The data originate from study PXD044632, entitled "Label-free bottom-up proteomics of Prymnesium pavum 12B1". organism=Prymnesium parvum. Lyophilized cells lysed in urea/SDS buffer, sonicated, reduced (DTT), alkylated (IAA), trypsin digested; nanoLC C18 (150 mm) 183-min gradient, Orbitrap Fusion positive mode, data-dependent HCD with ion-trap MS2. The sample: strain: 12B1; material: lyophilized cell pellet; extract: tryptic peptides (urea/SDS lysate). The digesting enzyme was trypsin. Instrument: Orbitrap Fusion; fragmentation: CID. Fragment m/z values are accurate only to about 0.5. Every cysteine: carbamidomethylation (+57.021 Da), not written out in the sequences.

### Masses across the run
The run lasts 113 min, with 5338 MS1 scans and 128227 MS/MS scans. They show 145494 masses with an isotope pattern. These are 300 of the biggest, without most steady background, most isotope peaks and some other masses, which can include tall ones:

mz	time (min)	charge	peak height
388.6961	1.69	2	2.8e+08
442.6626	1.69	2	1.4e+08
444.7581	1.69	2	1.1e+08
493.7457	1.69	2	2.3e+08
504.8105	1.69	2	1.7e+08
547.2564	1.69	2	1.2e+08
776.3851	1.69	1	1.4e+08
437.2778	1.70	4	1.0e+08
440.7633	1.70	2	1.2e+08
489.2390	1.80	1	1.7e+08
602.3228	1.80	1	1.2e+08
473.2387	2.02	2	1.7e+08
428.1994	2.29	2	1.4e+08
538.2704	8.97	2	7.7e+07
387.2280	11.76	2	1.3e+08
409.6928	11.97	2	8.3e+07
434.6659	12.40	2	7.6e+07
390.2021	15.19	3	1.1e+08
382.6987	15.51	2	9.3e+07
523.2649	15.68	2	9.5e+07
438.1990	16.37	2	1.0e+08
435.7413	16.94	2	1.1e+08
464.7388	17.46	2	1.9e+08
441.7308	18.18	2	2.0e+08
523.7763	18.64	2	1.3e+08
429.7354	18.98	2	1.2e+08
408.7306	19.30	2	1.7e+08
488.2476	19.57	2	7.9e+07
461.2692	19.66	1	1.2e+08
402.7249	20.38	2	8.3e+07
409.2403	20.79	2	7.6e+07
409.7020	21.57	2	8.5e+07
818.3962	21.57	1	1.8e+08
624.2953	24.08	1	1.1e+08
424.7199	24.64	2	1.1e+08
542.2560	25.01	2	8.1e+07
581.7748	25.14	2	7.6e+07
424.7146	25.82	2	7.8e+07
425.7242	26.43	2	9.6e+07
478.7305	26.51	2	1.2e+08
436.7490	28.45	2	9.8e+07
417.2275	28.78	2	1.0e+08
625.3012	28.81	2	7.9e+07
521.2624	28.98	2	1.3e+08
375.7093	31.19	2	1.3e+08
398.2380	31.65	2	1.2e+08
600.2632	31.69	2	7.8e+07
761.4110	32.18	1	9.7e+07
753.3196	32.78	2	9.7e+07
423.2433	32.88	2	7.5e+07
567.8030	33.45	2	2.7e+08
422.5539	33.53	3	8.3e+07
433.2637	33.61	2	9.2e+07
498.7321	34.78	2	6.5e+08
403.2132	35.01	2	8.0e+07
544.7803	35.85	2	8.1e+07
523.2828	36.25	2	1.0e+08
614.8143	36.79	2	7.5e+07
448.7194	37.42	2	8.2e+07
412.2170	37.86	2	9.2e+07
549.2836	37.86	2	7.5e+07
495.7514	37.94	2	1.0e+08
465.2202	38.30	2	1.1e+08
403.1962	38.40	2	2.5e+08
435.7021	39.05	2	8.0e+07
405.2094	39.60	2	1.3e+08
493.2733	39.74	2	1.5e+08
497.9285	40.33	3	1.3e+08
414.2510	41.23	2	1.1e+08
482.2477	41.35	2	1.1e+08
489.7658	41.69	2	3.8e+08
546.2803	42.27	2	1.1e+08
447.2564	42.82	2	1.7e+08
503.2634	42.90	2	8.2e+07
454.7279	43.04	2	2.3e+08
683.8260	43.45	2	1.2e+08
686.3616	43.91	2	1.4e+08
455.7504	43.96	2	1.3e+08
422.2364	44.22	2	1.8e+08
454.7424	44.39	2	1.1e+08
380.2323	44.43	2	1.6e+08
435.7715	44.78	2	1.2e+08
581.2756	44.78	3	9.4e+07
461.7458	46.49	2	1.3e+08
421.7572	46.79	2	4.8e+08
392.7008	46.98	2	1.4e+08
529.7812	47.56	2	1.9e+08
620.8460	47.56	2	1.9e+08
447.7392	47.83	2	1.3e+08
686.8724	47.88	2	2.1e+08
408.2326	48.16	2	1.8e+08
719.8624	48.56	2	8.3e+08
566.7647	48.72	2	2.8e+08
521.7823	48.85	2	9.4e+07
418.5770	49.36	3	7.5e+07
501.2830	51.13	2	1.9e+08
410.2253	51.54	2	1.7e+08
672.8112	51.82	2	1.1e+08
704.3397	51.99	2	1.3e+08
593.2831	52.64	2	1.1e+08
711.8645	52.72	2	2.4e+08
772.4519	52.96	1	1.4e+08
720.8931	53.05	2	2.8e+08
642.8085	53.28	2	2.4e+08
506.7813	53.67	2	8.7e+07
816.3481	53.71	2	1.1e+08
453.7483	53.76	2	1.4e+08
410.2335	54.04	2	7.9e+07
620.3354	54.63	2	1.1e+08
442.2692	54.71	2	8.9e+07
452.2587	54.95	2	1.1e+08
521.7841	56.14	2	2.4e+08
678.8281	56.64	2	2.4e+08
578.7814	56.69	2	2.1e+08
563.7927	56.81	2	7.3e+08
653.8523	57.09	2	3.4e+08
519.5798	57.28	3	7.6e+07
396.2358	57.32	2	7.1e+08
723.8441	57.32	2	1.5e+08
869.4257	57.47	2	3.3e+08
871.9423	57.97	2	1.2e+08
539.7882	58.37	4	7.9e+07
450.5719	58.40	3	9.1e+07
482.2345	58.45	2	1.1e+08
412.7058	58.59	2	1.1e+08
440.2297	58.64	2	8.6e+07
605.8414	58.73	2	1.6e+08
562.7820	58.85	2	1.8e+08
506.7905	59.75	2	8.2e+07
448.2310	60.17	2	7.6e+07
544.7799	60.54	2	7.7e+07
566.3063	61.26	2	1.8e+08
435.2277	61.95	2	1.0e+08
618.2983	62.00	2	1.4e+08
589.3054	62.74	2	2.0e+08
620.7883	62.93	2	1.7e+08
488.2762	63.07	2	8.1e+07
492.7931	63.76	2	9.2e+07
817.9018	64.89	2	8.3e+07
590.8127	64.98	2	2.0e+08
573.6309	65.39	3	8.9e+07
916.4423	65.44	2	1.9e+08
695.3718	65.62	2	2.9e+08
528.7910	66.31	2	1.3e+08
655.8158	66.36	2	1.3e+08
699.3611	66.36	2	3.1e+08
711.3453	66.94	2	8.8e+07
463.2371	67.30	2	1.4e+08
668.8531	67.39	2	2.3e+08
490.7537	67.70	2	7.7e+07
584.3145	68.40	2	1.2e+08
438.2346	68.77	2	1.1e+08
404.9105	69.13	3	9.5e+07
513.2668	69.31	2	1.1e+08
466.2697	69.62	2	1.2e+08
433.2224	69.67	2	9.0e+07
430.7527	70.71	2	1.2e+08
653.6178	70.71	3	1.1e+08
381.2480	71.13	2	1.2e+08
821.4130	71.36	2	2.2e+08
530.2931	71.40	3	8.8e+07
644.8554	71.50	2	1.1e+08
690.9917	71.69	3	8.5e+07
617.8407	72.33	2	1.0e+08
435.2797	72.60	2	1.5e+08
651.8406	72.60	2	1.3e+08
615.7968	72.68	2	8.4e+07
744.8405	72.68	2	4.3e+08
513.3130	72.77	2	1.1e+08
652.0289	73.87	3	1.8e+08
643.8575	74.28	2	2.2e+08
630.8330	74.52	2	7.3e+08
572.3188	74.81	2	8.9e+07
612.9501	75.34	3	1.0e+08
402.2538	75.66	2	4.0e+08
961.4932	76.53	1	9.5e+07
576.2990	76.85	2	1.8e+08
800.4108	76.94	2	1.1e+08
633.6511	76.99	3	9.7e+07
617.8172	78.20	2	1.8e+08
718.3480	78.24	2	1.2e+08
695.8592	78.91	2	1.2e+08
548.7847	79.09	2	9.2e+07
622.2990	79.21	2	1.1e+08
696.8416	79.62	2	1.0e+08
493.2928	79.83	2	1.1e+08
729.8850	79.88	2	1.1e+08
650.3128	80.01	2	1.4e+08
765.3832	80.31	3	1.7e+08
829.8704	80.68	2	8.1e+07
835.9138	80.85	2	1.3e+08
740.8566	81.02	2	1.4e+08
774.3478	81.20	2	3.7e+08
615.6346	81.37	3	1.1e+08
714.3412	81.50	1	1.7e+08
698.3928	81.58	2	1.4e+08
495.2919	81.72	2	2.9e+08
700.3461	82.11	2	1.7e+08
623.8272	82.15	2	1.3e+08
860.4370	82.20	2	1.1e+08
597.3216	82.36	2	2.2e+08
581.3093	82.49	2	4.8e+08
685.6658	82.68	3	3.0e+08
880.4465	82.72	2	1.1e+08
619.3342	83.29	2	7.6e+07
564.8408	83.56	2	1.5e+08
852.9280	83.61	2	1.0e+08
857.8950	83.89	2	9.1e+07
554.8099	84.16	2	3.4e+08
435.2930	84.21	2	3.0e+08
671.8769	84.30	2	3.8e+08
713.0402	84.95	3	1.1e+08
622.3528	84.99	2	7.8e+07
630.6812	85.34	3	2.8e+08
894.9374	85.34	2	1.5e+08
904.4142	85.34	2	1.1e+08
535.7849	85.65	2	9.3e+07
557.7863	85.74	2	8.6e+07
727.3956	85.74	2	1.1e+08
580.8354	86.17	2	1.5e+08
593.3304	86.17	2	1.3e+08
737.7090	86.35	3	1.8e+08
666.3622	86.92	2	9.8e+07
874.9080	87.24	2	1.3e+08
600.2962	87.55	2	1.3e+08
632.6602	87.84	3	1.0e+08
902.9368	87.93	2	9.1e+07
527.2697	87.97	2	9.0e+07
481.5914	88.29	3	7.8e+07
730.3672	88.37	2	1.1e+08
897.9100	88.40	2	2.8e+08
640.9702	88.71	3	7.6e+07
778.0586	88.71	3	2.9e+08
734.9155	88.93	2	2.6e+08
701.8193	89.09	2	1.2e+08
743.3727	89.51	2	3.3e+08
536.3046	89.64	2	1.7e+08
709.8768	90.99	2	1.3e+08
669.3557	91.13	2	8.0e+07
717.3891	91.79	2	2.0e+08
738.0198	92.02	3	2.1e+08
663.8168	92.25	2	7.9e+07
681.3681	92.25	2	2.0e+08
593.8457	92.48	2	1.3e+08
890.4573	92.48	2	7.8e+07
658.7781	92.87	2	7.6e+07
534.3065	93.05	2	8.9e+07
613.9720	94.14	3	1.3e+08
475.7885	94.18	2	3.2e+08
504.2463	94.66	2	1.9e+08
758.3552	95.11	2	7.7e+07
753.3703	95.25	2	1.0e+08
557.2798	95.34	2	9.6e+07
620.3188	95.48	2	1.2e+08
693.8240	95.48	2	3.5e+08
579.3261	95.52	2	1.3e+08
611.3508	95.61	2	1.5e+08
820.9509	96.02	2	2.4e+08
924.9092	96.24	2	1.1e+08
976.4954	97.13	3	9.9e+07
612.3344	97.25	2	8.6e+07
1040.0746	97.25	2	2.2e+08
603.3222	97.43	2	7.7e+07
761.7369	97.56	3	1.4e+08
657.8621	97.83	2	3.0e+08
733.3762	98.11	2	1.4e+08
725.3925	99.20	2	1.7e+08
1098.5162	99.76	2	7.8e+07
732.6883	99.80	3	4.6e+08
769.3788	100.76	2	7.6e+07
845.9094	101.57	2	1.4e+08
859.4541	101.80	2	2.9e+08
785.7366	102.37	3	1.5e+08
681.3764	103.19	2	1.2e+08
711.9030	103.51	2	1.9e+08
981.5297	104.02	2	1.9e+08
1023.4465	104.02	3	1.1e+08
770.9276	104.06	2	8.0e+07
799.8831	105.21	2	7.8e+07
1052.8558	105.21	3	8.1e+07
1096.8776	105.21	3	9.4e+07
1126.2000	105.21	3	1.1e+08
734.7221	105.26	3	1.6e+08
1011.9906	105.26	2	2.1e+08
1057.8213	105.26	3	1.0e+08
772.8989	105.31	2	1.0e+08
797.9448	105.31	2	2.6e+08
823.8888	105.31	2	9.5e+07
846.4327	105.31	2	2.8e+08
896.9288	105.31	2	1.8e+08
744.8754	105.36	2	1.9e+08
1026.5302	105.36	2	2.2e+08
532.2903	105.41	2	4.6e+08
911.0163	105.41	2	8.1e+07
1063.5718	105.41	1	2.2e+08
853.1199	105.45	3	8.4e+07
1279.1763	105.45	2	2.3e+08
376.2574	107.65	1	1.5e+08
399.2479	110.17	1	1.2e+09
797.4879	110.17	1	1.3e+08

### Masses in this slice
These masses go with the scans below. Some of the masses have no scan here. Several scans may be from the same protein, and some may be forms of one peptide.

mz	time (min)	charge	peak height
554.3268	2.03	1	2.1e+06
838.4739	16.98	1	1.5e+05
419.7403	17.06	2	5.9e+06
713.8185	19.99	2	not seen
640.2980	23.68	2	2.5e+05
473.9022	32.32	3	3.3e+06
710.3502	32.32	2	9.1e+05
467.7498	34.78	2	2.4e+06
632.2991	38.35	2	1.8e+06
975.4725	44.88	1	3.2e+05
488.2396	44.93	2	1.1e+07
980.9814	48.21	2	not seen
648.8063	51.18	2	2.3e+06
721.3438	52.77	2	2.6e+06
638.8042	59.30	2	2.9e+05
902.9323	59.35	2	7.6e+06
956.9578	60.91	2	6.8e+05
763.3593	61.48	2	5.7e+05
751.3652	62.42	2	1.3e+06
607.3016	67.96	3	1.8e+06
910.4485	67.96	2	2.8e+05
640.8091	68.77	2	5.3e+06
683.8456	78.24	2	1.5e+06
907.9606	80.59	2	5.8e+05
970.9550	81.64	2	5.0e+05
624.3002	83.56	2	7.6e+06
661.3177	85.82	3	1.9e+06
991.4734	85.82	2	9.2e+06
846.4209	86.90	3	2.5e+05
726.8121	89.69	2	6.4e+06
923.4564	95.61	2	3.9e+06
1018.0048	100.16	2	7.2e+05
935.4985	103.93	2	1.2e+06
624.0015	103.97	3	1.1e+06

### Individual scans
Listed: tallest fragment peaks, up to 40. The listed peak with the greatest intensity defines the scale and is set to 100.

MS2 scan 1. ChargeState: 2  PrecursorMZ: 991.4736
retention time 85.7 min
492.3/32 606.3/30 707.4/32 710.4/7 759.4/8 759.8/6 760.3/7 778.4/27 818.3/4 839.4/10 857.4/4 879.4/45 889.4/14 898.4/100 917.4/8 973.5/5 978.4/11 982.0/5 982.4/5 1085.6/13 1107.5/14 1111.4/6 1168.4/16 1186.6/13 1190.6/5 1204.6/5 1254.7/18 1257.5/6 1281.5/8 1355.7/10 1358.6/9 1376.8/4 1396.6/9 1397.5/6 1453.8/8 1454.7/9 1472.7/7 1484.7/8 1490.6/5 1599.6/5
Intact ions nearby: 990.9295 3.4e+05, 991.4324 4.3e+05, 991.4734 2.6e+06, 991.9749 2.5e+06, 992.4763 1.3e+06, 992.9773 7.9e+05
Rank 1: SVPVDETFEVTATNPYGR - secure
Fragment ions: y4 (492.3), y5 (606.3), y6 (707.4), b7-H2O (710.4), y7 (778.4), b8-H2O (857.4), y8 (879.4), y16-H2O++ (889.4), y16++ (898.4), y9 (978.4), precursor-H2O++ (982.4), b10-H2O (1085.6), y10 (1107.5), b11-H2O (1186.6), b11 (1204.6), y11 (1254.7), b12-H2O (1257.5), y12 (1355.7), b13-H2O (1358.6), b13 (1376.8), b14-H2O (1472.7), y13 (1484.7), b14 (1490.6), y14 (1599.6)

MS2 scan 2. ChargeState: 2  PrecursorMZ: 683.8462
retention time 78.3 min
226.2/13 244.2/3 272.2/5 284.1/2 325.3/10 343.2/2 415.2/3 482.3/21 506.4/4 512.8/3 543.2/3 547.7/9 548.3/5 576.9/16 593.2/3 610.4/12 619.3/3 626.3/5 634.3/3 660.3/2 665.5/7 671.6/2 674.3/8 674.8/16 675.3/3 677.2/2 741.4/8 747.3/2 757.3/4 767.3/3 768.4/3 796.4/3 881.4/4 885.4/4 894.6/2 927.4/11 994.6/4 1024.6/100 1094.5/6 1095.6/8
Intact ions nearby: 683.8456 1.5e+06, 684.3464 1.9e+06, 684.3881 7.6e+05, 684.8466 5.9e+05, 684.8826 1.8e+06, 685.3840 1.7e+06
Rank 1: (+42.01)-GDKPWMQPIPR - secure
Fragment ions: y2 (272.2), b3-H2O (325.3), b3 (343.2), y4 (482.3), y8++ (512.8), y9++ (576.9), y5 (610.4), b5 (626.3), y10++ (634.3), precursor-H2O++ (674.8), y6 (741.4), b6 (757.3), b7 (885.4), y7 (927.4), y8 (1024.6), b9 (1095.6)

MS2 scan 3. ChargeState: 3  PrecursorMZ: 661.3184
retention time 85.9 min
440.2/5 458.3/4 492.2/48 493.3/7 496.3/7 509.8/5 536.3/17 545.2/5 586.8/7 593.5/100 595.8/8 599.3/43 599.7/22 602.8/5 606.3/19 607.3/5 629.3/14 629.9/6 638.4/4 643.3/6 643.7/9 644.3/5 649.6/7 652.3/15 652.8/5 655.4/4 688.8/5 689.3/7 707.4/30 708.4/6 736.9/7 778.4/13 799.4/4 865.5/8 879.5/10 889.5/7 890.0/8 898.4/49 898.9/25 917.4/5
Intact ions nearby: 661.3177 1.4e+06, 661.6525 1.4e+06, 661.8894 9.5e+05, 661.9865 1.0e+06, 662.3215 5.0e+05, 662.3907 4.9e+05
The same neutral mass as scan 1, in a different charge state and at about the same time. The peaks in common include that scan's y4, y5, y6, y7, y8 and y16++.
Rank 1: SVPVDETFEVTATNPYGR - probable
Fragment ions: y4 (492.2), y4 iso1 (493.3), a6 (599.3), b11++ (602.8), y5 (606.3), y5 iso1 (607.3), b12-H2O++ (629.3), b12++ (638.4), y6 (707.4), y6 iso1 (708.4), y7 (778.4), y8 (879.5), y16++ (898.4)

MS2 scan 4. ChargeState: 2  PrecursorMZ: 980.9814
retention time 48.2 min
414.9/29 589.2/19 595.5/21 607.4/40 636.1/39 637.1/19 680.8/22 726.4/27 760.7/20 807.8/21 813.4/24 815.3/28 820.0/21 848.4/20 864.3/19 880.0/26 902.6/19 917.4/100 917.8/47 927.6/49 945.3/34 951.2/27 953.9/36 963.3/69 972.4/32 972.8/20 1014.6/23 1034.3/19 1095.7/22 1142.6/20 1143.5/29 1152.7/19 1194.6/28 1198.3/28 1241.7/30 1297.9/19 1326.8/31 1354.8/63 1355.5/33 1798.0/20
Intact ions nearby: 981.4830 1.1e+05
Rank 1: RGNNEGGIESQVIGSSASAK - probable
Fragment ions: y7 (607.4), y16++ (760.7), b9 (927.6), precursor-H2O++ (972.4), b10 (1014.6), b11 (1142.6), b12 (1241.7), b13 (1354.8), b19-NH3 (1798.0)

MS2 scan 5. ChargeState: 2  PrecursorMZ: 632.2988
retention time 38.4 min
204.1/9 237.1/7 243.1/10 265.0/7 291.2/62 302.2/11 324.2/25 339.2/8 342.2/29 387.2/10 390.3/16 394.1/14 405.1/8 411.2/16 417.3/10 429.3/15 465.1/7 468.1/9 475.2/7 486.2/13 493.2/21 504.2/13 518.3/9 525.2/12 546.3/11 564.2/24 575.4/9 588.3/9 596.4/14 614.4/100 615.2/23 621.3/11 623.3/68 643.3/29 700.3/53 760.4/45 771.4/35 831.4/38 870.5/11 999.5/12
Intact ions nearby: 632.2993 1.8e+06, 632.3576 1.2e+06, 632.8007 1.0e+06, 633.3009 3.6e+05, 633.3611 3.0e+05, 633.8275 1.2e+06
Rank 1: VDSMAQGGTLER - secure
Fragment ions: b3 (302.2), a4 (405.1), y3 (417.3), b5-H2O (486.2), b5 (504.2), y4 (518.3), y10++ (525.2), y5 (575.4), precursor-H2O++ (623.3), y7 (760.4), y8 (831.4)

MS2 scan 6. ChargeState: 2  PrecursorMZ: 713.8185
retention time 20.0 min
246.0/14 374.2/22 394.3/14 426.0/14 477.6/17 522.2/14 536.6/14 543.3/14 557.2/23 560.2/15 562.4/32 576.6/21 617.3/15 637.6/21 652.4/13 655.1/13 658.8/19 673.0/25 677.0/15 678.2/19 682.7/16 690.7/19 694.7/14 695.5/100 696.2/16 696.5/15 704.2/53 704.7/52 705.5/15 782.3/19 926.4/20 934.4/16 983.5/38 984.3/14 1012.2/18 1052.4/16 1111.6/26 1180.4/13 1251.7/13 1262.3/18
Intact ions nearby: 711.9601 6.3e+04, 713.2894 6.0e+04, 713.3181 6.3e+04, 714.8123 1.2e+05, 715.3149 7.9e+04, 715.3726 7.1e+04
Rank 1: GEGAQGGSGYGTSAAR selected as M+1 - secure
Fragment ions: y2 (246.0), b5-NH3 (426.0), b7 (557.2), y6 (562.4), precursor-H2O++ (704.2), y8 (782.3), y10 (926.4), y11 (983.5), y12 (1111.6), b14 (1180.4), b15 (1251.7)

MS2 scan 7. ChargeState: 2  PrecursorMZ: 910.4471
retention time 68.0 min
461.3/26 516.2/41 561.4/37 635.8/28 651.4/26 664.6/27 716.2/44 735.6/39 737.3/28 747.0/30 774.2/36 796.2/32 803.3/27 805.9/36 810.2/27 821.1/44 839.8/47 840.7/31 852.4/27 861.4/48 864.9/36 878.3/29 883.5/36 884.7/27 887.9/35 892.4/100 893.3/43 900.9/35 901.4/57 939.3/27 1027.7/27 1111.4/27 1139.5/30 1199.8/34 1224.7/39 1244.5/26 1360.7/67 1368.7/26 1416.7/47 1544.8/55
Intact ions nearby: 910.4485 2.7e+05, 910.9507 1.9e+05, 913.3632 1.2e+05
Rank 1: RPGDVAVVYGACDLAEK - probable
Fragment ions: y6 (735.6), precursor-H2O++ (901.4), y11 (1224.7), b13 (1360.7), b15 (1544.8)

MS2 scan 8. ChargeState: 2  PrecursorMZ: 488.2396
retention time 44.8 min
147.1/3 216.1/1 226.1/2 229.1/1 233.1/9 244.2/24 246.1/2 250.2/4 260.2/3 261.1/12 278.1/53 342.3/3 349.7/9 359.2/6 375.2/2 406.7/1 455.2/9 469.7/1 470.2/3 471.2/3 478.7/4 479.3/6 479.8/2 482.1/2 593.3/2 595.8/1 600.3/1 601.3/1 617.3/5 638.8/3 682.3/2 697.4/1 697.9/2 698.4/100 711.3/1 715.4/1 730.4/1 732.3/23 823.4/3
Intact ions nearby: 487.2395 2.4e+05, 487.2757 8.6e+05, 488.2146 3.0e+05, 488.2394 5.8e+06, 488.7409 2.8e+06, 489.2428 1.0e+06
Rank 1: YNPLEDPK - secure
Fragment ions: y1 (147.1), y2-H2O (226.1), y2 (244.2), a2 (250.2), b2-H2O (260.2), b2-NH3 (261.1), b2 (278.1), y3-NH3 (342.3), y6++ (349.7), y3 (359.2), precursor-H2O++ (479.3), b5 (617.3), y6 (698.4), b6 (732.3)

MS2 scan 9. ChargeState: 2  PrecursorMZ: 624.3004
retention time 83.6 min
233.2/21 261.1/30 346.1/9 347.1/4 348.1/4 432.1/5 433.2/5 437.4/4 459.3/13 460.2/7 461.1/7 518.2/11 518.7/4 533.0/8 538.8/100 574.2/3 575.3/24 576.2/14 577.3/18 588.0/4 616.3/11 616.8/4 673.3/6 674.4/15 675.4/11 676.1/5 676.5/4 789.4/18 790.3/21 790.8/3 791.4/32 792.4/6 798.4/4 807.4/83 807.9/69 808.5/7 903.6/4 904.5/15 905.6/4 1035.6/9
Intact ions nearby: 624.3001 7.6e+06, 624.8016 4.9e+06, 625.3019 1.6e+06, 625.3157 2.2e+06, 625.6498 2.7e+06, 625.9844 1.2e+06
Rank 1: VDMLDVPAMEK - probable
Fragment ions: b3 (346.1), b4 (459.3), b5 (574.2), y5 (575.3), precursor-NH3++ (616.3), b6 (673.3), y6 (674.4), y7 (789.4)

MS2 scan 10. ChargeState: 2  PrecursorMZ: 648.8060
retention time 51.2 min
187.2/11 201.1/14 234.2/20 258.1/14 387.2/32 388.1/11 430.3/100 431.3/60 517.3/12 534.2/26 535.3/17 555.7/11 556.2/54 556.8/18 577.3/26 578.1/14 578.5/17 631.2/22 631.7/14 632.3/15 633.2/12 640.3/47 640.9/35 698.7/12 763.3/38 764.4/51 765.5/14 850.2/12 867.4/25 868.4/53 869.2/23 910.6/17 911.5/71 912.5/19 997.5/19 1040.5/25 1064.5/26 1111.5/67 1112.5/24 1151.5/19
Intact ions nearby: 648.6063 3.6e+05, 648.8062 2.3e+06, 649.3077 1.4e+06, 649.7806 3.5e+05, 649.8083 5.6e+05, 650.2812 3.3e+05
Rank 1: SVAEFDAM(+15.99)PVSK - secure
Fragment ions: b2 (187.2), y2 (234.2), b3 (258.1), b4 (387.2), b4 iso1 (388.1), y4 (430.3), b5-NH3 (517.3), b5 (534.2), y10++ (556.2), y5 (577.3), b6-H2O (631.2), y7 (763.3), b8 (867.4), y8 (910.6)

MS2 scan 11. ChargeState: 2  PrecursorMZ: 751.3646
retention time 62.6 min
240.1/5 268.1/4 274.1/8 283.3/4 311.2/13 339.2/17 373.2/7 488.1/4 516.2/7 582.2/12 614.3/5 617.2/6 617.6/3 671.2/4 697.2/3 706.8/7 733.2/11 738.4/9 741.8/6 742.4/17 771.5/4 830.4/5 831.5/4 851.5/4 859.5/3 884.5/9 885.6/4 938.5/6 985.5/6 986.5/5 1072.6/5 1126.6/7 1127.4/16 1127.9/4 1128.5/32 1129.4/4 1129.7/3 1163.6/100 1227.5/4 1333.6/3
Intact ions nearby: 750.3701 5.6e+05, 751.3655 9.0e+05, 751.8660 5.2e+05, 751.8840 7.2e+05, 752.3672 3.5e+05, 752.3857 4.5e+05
Rank 1: APAVPQSLSESEMR - probable
Fragment ions: b3 (240.1), a4 (311.2), b4 (339.2), y10++ (582.2), y6 (738.4), precursor-H2O++ (742.4), y8 (938.5), y10 (1163.6), y12 (1333.6)

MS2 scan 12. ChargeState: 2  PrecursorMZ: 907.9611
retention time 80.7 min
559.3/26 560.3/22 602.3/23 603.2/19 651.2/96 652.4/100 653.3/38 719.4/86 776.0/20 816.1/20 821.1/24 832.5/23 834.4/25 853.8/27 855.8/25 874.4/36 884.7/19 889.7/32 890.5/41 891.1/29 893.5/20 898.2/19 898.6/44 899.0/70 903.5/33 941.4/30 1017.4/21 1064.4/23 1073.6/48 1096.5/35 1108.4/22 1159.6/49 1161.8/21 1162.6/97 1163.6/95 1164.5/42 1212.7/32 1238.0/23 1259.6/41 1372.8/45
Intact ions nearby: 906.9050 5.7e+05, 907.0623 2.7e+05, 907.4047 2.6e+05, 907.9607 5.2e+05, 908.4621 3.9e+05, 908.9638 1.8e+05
Rank 1: ALGGAGEGEGLAITNSELR - probable
Fragment ions: y6 (719.4), y17++ (816.1), y7 (832.5), precursor-H2O++ (899.0), y8 (903.5), y10 (1073.6), b13 (1096.5), y12 (1259.6)

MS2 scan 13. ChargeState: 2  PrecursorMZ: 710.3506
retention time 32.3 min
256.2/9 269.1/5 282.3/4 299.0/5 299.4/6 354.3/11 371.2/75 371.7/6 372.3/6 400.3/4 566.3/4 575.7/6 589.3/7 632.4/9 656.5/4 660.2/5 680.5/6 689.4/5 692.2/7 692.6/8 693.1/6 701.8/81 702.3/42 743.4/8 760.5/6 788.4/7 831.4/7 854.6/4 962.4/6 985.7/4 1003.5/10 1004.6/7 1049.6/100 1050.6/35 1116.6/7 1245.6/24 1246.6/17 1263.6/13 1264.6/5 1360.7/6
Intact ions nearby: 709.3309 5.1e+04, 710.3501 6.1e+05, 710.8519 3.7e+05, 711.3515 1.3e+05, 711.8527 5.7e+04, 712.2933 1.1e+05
Rank 1: RVDSMAQGGTLER - secure
Fragment ions: b2 (256.2), b3-NH3 (354.3), b3 (371.2), y7-H2O++ (371.7), y3-NH3 (400.3), b5 (589.3), y6 (632.4), b6 (660.2), precursor-H2O++ (701.8), precursor-NH3++ (702.3), y7-NH3 (743.4), b7 (788.4), y8 (831.4), y9 (962.4), b10 (1003.5), b10 iso1 (1004.6), y10 (1049.6), y10 iso1 (1050.6), b11 (1116.6), b12 (1245.6), y12 (1263.6), y12 iso1 (1264.6)

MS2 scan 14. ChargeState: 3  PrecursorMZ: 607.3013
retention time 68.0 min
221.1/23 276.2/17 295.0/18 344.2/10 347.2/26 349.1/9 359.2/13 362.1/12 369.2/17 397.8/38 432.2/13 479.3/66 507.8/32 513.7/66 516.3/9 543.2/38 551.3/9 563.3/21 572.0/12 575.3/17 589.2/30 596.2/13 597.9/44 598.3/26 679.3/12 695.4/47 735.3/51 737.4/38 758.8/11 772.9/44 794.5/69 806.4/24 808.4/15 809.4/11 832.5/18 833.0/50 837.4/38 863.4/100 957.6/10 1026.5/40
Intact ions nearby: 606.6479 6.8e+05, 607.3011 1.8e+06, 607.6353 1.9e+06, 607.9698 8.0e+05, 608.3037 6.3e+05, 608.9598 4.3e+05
Rank 1: RPGDVAVVYGACDLAEK - secure
Fragment ions: y2 (276.2), y3 (347.2), b8++ (397.8), y8++ (432.2), b9++ (479.3), b10++ (507.8), y9++ (513.7), b11++ (543.2), y10++ (563.3), y5 (575.3), b6 (596.2), b7 (695.4), y6 (735.3), b14++ (737.4), b15++ (772.9), b8 (794.5), y7 (806.4), y16++ (832.5), b16++ (837.4), y8 (863.4), b9 (957.6), y9 (1026.5)

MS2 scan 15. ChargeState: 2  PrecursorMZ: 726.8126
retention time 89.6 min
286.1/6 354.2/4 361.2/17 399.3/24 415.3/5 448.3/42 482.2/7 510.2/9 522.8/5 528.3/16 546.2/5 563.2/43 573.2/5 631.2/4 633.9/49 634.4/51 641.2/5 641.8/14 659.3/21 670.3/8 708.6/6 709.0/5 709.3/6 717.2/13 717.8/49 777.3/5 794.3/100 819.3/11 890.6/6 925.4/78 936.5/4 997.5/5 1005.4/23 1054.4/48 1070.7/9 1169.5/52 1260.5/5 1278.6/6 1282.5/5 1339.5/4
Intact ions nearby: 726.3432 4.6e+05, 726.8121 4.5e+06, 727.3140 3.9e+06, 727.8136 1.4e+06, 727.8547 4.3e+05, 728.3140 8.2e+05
Rank 1: LGLDEMCADSWR - secure
Fragment ions: y2 (361.2), b4 (399.3), y3 (448.3), b5-H2O (510.2), b5 (528.3), y4-NH3 (546.2), y4 (563.2), a6 (631.2), y5 (634.4), y10++ (641.8), b6 (659.3), y11++ (670.3), precursor-H2O++ (717.8), y6-NH3 (777.3), y6 (794.3), b7 (819.3), b8 (890.6), y7 (925.4), b9 (1005.4), y8 (1054.4), y9 (1169.5), b11-H2O (1260.5), b11 (1278.6), y10 (1282.5), y11 (1339.5)

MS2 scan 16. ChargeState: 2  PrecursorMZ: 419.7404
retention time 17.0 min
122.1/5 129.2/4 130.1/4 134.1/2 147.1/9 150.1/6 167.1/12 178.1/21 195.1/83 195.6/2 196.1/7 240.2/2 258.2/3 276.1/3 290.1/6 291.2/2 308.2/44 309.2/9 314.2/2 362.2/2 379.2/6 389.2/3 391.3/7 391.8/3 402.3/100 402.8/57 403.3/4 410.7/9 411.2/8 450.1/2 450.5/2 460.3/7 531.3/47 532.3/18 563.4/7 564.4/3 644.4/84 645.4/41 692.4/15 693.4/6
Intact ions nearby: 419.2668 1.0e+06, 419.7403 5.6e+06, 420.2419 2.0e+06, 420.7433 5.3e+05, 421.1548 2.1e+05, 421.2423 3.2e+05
Rank 1: GHLAALEK - secure
Fragment ions: y1-H2O (129.2), y1 (147.1), a2 (167.1), b2-NH3 (178.1), b2 (195.1), y2-H2O (258.2), y2 (276.1), b3-H2O (290.1), b3 (308.2), b4 (379.2), y3 (389.2), y7++ (391.3), precursor-H2O++ (410.7), b5 (450.1), y4 (460.3), y5 (531.3), y5 iso1 (532.3), b6 (563.4), b6 iso1 (564.4), y6 (644.4), y6 iso1 (645.4), b7 (692.4), b7 iso1 (693.4)

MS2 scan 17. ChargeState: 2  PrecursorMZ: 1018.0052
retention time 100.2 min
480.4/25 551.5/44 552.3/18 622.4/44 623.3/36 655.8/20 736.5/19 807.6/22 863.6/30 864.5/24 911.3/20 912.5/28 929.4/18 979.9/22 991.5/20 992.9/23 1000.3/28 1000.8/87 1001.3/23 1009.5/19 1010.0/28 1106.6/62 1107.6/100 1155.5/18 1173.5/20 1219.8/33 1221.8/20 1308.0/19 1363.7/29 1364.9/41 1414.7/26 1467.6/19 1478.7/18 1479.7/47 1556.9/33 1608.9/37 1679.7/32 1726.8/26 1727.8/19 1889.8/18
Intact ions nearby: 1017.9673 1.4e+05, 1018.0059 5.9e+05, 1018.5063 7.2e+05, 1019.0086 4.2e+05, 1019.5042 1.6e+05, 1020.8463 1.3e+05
Rank 1: AWVAEDGSINEGALAAGLYK - probable
Fragment ions: y4 (480.4), y5 (551.5), y6 (622.4), y9 (863.6), b9-NH3 (912.5), b9 (929.4), y10 (992.9), precursor-NH3++ (1010.0), y11 (1106.6), b11-NH3 (1155.5), y12 (1219.8), y14 (1363.7), b15-NH3 (1467.6), y15 (1478.7)

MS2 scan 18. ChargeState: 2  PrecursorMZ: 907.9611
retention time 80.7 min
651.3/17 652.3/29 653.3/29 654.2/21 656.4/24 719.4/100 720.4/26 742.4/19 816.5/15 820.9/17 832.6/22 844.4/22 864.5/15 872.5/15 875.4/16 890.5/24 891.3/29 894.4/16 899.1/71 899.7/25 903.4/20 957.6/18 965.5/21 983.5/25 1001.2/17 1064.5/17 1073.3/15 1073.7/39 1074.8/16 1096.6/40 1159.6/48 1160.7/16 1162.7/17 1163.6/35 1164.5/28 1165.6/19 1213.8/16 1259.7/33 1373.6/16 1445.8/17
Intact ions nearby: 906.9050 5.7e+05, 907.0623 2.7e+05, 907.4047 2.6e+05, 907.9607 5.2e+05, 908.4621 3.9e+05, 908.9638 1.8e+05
The same precursor as scan 12 and at about the same time. The peaks in common include scan 12's b13, y6, y7, y8, y10 and y12.
Rank 1: ALGGAGEGEGLAITNSELR - probable
Fragment ions: y6 (719.4), y6 iso1 (720.4), b9 (742.4), y7 (832.6), y18++ (872.5), b11-H2O (894.4), precursor-H2O++ (899.1), y8 (903.4), b12-H2O (965.5), b12 (983.5), y10 (1073.7), y10 iso1 (1074.8), b13 (1096.6), y12 (1259.7), y14 (1445.8)

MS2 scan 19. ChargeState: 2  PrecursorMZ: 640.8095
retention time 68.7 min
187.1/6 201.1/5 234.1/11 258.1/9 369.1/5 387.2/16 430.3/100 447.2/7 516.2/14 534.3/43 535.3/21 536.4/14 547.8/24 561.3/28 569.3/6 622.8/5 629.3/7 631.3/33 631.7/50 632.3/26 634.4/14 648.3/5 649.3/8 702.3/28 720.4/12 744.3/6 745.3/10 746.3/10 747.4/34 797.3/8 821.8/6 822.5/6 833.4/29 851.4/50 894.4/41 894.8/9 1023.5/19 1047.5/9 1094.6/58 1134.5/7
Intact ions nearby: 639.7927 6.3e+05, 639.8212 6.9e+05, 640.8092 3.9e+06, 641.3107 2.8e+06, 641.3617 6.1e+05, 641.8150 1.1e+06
Compared with scan 10, this peptide measures about 15.99 Da lighter. The peaks in common include scan 10's b2, b3, b4, b5, y2 and y4. Shifted by that mass, divided by the ion's charge: that scan's b8 to 851.4, y5 to 561.3, y7 to 747.4, y8 to 894.4, y10++ to 547.8.
Rank 1: SVAEFDAMPVSK - secure
Fragment ions: b2 (187.1), y2 (234.1), b3 (258.1), b4-H2O (369.1), b4 (387.2), y4 (430.3), b5-H2O (516.2), b5 (534.3), b5 iso1 (535.3), y10++ (547.8), y5 (561.3), precursor-H2O++ (631.7), b6 (649.3), b7-H2O (702.3), b7 (720.4), y7 (747.4), b8-H2O (833.4), b8 (851.4), y8 (894.4), y9 (1023.5), b10 (1047.5), y10 (1094.6), b11 (1134.5)

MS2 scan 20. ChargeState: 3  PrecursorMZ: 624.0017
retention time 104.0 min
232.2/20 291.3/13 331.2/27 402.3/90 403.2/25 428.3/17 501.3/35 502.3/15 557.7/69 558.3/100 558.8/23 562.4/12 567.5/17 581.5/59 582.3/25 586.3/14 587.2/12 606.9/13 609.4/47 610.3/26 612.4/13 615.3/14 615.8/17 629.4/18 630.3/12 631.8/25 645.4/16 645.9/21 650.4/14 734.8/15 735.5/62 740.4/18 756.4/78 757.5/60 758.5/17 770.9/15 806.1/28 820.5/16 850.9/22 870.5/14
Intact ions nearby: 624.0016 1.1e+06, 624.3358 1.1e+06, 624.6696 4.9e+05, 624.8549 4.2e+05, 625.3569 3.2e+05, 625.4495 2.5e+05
Rank 1: GIPNNLM(+15.99)PFIQQVAVGR - secure
Fragment ions: y2 (232.2), y3 (331.2), y4 (402.3), y4 iso1 (403.2), y5 (501.3), y5 iso1 (502.3), y10++ (558.3), b6 (609.4), b11-H2O++ or y6-NH3 (612.4), y6 (629.4), b13++ (734.8), y7-NH3 (740.4), b7 (756.4), y7 (757.5), y7 iso1 (758.5), y15++ (850.9), y8 (870.5)

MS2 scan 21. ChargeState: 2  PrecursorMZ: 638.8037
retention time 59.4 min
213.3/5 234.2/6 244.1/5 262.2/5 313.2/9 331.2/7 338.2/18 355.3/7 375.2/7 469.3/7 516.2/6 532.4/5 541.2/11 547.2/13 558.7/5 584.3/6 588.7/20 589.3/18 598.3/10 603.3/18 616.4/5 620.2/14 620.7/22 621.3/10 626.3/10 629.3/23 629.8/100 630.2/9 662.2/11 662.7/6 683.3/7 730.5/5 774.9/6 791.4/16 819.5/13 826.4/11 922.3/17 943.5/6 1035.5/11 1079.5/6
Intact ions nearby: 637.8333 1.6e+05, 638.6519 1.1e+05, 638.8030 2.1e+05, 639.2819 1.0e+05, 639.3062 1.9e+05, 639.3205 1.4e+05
Rank 1: QLLMEDPTDSK - secure
Fragment ions: y2 (234.2), y3-H2O (331.2), b3-NH3 (338.2), b3 (355.3), b4-NH3 (469.3), y5 (547.2), b5-NH3 (598.3), precursor-H2O++ (629.8), y6 (662.2), y7 (791.4), y8 (922.3), y9 (1035.5)

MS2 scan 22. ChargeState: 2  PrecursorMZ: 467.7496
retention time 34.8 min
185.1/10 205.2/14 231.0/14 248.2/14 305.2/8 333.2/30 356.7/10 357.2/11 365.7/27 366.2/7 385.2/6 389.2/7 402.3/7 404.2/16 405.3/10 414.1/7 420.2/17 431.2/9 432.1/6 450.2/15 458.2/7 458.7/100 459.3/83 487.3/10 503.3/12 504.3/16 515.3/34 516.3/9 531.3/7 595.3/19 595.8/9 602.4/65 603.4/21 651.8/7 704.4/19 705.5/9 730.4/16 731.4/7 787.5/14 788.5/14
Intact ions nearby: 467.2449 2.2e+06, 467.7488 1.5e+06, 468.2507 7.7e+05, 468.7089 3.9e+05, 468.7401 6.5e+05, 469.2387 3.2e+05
Rank 1: FGQSGPLTK - secure
Fragment ions: b2 (205.2), y2 (248.2), a3 (305.2), b3 (333.2), y7++ (365.7), y8-H2O++ (385.2), b4-H2O (402.3), b4 (420.2), y4 (458.2), precursor-H2O++ (458.7), y5 (515.3), y5 iso1 (516.3), y6 (602.4), y6 iso1 (603.4), y7 (730.4), y7 iso1 (731.4), y8 (787.5), b8 (788.5)

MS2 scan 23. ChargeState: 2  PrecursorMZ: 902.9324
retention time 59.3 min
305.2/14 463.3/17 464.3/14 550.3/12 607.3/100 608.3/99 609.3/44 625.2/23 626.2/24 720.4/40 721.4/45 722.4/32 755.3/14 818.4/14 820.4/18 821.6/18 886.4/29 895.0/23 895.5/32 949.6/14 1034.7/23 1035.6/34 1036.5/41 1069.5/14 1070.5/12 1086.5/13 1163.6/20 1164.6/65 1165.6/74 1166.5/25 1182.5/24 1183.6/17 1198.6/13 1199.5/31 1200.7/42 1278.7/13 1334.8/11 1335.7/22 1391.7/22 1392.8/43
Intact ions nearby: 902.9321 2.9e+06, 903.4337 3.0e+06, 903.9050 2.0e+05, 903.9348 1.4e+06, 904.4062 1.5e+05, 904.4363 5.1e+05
Rank 1: GNNEGGIESQVIGSSASAK - probable
Fragment ions: y3 (305.2), y5 (463.3), y6 (550.3), y7 (607.3), b7-NH3 (625.2), y8 (720.4), y11 (1034.7), y12 (1163.6), b12 (1198.6)

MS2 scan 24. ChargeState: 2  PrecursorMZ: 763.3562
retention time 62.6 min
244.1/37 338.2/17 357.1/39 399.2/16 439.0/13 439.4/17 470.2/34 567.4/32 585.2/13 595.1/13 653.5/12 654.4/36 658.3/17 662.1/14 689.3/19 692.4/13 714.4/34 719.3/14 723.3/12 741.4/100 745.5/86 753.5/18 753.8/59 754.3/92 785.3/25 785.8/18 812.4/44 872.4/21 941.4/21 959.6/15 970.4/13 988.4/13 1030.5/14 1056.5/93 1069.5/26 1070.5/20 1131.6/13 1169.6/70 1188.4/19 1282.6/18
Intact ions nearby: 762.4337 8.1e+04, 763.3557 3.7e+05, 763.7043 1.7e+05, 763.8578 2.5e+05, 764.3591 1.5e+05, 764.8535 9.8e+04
Rank 1: TNGSAASPWSAPSHR - probable
Fragment ions: y3 (399.2), y5 (567.4), y6 (654.4), a8 (658.3), precursor-H2O++ (754.3), b9 (872.4), b10-H2O (941.4), b10 (959.6), b11 (1030.5)

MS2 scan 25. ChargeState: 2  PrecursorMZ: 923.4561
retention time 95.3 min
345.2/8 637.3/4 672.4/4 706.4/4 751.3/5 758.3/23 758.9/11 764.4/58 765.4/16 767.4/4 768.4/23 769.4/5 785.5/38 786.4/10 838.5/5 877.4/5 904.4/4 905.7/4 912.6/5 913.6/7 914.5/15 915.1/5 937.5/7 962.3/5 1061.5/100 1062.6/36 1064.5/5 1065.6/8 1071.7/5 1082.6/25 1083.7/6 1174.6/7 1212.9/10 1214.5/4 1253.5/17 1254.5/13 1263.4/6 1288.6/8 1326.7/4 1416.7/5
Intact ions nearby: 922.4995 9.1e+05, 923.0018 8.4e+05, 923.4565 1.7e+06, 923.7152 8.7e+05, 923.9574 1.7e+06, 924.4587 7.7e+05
Rank 1: VAMQQNLPSLPFTDER - secure
Fragment ions: b6 (672.4), y6 (764.4), y6 iso1 (765.4), b7-H2O (767.4), b7-NH3 (768.4), b7-NH3 iso1 (769.4), b7 (785.5), b7 iso1 (786.4), y14++ (838.5), y7 (877.4), precursor-H2O++ (914.5), y9 (1061.5), y9 iso1 (1062.6), b10-H2O (1064.5), b10-NH3 (1065.6), b10 (1082.6), b10 iso1 (1083.7), y10 (1174.6), y11 (1288.6), b12 (1326.7), y12 (1416.7)

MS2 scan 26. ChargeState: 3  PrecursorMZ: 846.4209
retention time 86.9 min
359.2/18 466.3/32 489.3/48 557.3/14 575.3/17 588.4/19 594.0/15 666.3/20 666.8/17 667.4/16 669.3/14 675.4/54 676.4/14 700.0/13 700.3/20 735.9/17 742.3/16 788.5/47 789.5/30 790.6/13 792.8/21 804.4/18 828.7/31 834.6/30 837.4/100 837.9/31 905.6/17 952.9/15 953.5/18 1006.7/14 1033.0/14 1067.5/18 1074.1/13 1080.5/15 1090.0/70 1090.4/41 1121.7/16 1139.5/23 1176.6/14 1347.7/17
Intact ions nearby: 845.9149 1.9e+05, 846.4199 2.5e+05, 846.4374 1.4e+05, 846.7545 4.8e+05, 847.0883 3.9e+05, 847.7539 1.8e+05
Rank 1: MGAVNCIAIHPDQTQLLSVGQER - probable
Fragment ions: b4 (359.2), y4 (489.3), y5 (588.4), y6 (675.4), y6 iso1 (676.4), y13++ (735.9), y7 (788.5), y7 iso1 (789.5), y14++ (804.4), y17++ (952.9), y18++ (1033.0), b10 (1067.5), y19++ (1090.0), y20++ (1139.5)

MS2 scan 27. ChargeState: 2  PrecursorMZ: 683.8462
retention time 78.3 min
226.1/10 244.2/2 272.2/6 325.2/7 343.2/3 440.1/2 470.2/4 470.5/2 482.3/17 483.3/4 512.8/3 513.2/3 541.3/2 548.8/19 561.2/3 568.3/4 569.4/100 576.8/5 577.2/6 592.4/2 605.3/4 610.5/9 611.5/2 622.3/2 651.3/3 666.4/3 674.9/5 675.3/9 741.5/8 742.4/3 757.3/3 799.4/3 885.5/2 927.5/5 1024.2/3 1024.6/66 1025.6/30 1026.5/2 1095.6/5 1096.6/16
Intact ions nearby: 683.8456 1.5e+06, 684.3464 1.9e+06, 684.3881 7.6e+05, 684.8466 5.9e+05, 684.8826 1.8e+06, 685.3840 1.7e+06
The same precursor as scan 2 and at about the same time. Recurring here: that scan's b9, y2, y4, y5, y6, y7, y8 and y8++.
Rank 1: (+42.01)-GDKPWMQPIPR - secure
Fragment ions: y2 (272.2), b3-H2O (325.2), b3 (343.2), b4 (440.1), y4 (482.3), y4 iso1 (483.3), y8++ (512.8), b9++ (548.8), y5-H2O (592.4), y5 (610.5), y5 iso1 (611.5), precursor-H2O++ (674.9), y6 (741.5), y6 iso1 (742.4), b6 (757.3), b7 (885.5), y7 (927.5), y8 (1024.6), y8 iso1 (1025.6), b9 (1095.6)

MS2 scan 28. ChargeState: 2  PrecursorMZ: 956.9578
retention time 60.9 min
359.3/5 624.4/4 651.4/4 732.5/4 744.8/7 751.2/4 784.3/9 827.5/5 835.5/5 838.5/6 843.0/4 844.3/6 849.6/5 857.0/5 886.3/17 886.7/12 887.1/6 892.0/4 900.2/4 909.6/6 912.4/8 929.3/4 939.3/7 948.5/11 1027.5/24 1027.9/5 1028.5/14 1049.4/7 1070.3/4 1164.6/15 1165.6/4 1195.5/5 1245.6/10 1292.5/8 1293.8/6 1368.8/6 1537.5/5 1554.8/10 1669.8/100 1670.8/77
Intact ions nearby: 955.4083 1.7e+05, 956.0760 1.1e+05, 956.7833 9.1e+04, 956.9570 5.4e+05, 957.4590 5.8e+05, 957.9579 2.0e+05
Rank 1: YFNPVGAHPSGQIGEDPK - probable
Fragment ions: y3 (359.3), b7-NH3 (732.5), y15++ (744.8), b16++ (835.5), b8 (886.3), y9-H2O (912.4), y10 (1027.5), y11 (1164.6), y11 iso1 (1165.6), y13 (1292.5), b13 (1368.8), b15 (1554.8), b16 (1669.8), b16 iso1 (1670.8)

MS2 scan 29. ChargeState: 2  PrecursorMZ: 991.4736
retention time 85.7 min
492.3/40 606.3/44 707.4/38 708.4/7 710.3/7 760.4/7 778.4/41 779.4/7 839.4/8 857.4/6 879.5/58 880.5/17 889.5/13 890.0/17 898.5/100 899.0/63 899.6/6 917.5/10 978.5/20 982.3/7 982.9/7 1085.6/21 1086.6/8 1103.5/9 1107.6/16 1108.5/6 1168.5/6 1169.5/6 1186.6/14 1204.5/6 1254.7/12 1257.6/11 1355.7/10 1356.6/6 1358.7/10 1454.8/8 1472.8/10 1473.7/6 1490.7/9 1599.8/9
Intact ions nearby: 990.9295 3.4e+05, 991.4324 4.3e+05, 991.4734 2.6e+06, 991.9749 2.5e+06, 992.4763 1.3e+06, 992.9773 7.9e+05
The same precursor as scan 1 and at about the same time. The peaks in common include that scan's y7, y8, y9, y10, y11, y12, y14 and y16++.
Rank 1: SVPVDETFEVTATNPYGR - secure
Fragment ions: y4 (492.3), y5 (606.3), y6 (707.4), y6 iso1 (708.4), b7-H2O (710.3), y7-H2O (760.4), y7 (778.4), y7 iso1 (779.4), b8-H2O (857.4), y8 (879.5), y8 iso1 (880.5), y16-H2O++ (889.5), y16++ (898.5), y9 (978.5), b10-H2O (1085.6), b10-H2O iso1 (1086.6), b10 (1103.5), y10 (1107.6), y10 iso1 (1108.5), b11-H2O (1186.6), b11 (1204.5), y11 (1254.7), b12-H2O (1257.6), y12 (1355.7), y12 iso1 (1356.6), b13-H2O (1358.7), b14-H2O (1472.8), b14 (1490.7), y14 (1599.8)

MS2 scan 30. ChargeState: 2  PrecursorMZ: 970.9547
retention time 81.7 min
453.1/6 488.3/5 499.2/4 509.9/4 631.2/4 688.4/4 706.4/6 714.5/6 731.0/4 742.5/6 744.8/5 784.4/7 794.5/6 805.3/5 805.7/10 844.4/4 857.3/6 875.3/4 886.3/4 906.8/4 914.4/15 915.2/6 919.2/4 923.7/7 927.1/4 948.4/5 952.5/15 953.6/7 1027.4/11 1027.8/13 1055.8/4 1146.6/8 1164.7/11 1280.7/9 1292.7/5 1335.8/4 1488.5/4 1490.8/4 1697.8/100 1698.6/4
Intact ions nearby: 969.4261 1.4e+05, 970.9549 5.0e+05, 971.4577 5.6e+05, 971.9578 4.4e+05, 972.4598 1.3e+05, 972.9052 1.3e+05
Rank 1: (+27.99)-YFNPVGAHPSGQIGEDPK - uncertain
Fragment ions: b3 (453.1), y4 (488.3), b5-H2O (631.2), b6-H2O (688.4), b6 (706.4), y15++ (744.8), b8 (914.4), y10 (1027.8), y11-H2O (1146.6), y11 (1164.7), y13 (1292.7), b16 (1697.8)

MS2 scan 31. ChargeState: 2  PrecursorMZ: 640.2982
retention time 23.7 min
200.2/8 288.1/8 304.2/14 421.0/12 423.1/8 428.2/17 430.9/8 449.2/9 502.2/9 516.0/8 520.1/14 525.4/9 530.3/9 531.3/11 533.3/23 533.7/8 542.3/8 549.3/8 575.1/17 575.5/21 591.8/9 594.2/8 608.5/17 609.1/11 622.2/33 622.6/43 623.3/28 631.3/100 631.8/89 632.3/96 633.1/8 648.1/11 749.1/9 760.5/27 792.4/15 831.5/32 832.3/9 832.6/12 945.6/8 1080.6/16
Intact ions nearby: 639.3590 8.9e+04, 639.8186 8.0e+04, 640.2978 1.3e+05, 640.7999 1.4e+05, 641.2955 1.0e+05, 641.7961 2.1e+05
Relative to scan 5, the neutral mass is about 16.00 Da heavier. Recurring here: that scan's y5, y7 and y8. Shifted by that mass, divided by the ion's charge: that scan's b5 to 520.1, y10++ to 533.3.
Rank 1: VDSM(+15.99)AQGGTLER - secure
Fragment ions: y2 (304.2), b4 (449.2), b5-H2O (502.2), b5 (520.1), y10++ (533.3), y5 (575.5), precursor-H2O++ (631.3), y6 (632.3), b6 (648.1), y7 (760.5), y8 (831.5)

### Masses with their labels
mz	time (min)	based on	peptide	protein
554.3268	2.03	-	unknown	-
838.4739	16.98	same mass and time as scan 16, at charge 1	GHLAALEK	UDP-glucose 4-epimerase (A0AB34IWI2)
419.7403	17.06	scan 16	GHLAALEK	UDP-glucose 4-epimerase (A0AB34IWI2)
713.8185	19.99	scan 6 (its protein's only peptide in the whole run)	GEGAQGGSGYGTSAAR selected as M+1	Uncharacterized protein (A0AB34JIU9) (rests on one peptide)
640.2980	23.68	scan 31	VDSM(+15.99)AQGGTLER	Uncharacterized protein (A0AB34JBS3)
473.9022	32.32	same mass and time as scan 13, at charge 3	RVDSMAQGGTLER	Uncharacterized protein (A0AB34JBS3)
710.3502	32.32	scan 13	RVDSMAQGGTLER	Uncharacterized protein (A0AB34JBS3)
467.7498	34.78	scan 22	FGQSGPLTK	Uncharacterized protein (A0AB34K3R1)
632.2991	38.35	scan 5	VDSMAQGGTLER	Uncharacterized protein (A0AB34JBS3)
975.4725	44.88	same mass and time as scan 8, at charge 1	YNPLEDPK	Uncharacterized protein (A0AB34IFF9)
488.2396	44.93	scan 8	YNPLEDPK	Uncharacterized protein (A0AB34IFF9)
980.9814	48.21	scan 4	RGNNEGGIESQVIGSSASAK	Peptidase C1A papain C-terminal domain-containing protein (A0AB34J3G5)
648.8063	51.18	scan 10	SVAEFDAM(+15.99)PVSK	Uncharacterized protein (A0AB34JBS3)
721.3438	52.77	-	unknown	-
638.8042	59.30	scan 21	QLLMEDPTDSK	Uncharacterized protein (A0AB34ISZ8)
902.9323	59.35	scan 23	GNNEGGIESQVIGSSASAK	Peptidase C1A papain C-terminal domain-containing protein (A0AB34J3G5)
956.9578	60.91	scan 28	YFNPVGAHPSGQIGEDPK	UDP-glucose 4-epimerase (A0AB34IWI2)
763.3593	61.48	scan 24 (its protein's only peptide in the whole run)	TNGSAASPWSAPSHR	Uncharacterized protein (A0AB34JIU9) (rests on one peptide)
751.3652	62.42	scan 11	APAVPQSLSESEMR	PDZ domain-containing protein (A0AB34K522)
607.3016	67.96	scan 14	RPGDVAVVYGACDLAEK	UDP-glucose 4-epimerase (A0AB34IWI2)
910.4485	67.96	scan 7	RPGDVAVVYGACDLAEK	UDP-glucose 4-epimerase (A0AB34IWI2)
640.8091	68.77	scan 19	SVAEFDAMPVSK	Uncharacterized protein (A0AB34JBS3)
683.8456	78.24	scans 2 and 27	(+42.01)-GDKPWMQPIPR	Uncharacterized protein (A0AB34K3R1)
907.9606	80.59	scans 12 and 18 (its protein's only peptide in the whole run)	ALGGAGEGEGLAITNSELR	Hemolysin (A0AB34JBA7) (rests on one peptide)
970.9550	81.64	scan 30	(+27.99)-YFNPVGAHPSGQIGEDPK (only a guess)	UDP-glucose 4-epimerase (A0AB34IWI2), if the peptide is right
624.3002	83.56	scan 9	VDMLDVPAMEK	UDP-glucose 4-epimerase (A0AB34IWI2)
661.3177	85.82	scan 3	SVPVDETFEVTATNPYGR	UDP-glucose 4-epimerase (A0AB34IWI2)
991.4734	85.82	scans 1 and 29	SVPVDETFEVTATNPYGR	UDP-glucose 4-epimerase (A0AB34IWI2)
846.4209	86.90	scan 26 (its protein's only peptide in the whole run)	MGAVNCIAIHPDQTQLLSVGQER	WD repeat-containing protein 54 beta-propeller domain-containing protein (A0AB34IVE7) (rests on one peptide)
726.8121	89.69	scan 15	LGLDEMCADSWR	UDP-glucose 4-epimerase (A0AB34IWI2)
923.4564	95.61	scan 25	VAMQQNLPSLPFTDER	Uncharacterized protein (A0AB34JBS3)
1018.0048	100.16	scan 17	AWVAEDGSINEGALAAGLYK	Uncharacterized protein (A0AB34JBS3)
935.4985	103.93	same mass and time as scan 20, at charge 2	GIPNNLM(+15.99)PFIQQVAVGR	UDP-glucose 4-epimerase (A0AB34IWI2)
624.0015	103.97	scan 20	GIPNNLM(+15.99)PFIQQVAVGR	UDP-glucose 4-epimerase (A0AB34IWI2)

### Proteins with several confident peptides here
- Scans 1, 3, 7, 9, 14, 15, 16, 20, 28 and 29: 7 peptides of UDP-glucose 4-epimerase (AB1Y20_008199, A0AB34IWI2). These scans cover residues 61-71, 137-154, 180-214, 245-252, 295-311 and 319-330 of its 341 residues. Scan 30 may belong here too.
- Scans 2, 22 and 27: 2 peptides of Uncharacterized protein (AB1Y20_010016, A0AB34K3R1). These scans cover residues 2-12 and 104-112 of its 443 residues.
- Scans 4 and 23: 2 peptides of Peptidase C1A papain C-terminal domain-containing protein (AB1Y20_006250, A0AB34J3G5). These scans cover residues 335-354 of its 363 residues.
- Scans 5, 10, 13, 17, 19, 25 and 31: 5 peptides of Uncharacterized protein (AB1Y20_002715, A0AB34JBS3). These scans cover residues 91-103, 116-131, 139-150 and 179-198 of its 340 residues.
- Scans 6 and 24: 2 peptides of Uncharacterized protein (AB1Y20_022444, A0AB34JIU9). These scans cover residues 376-391 and 523-537 of its 686 residues.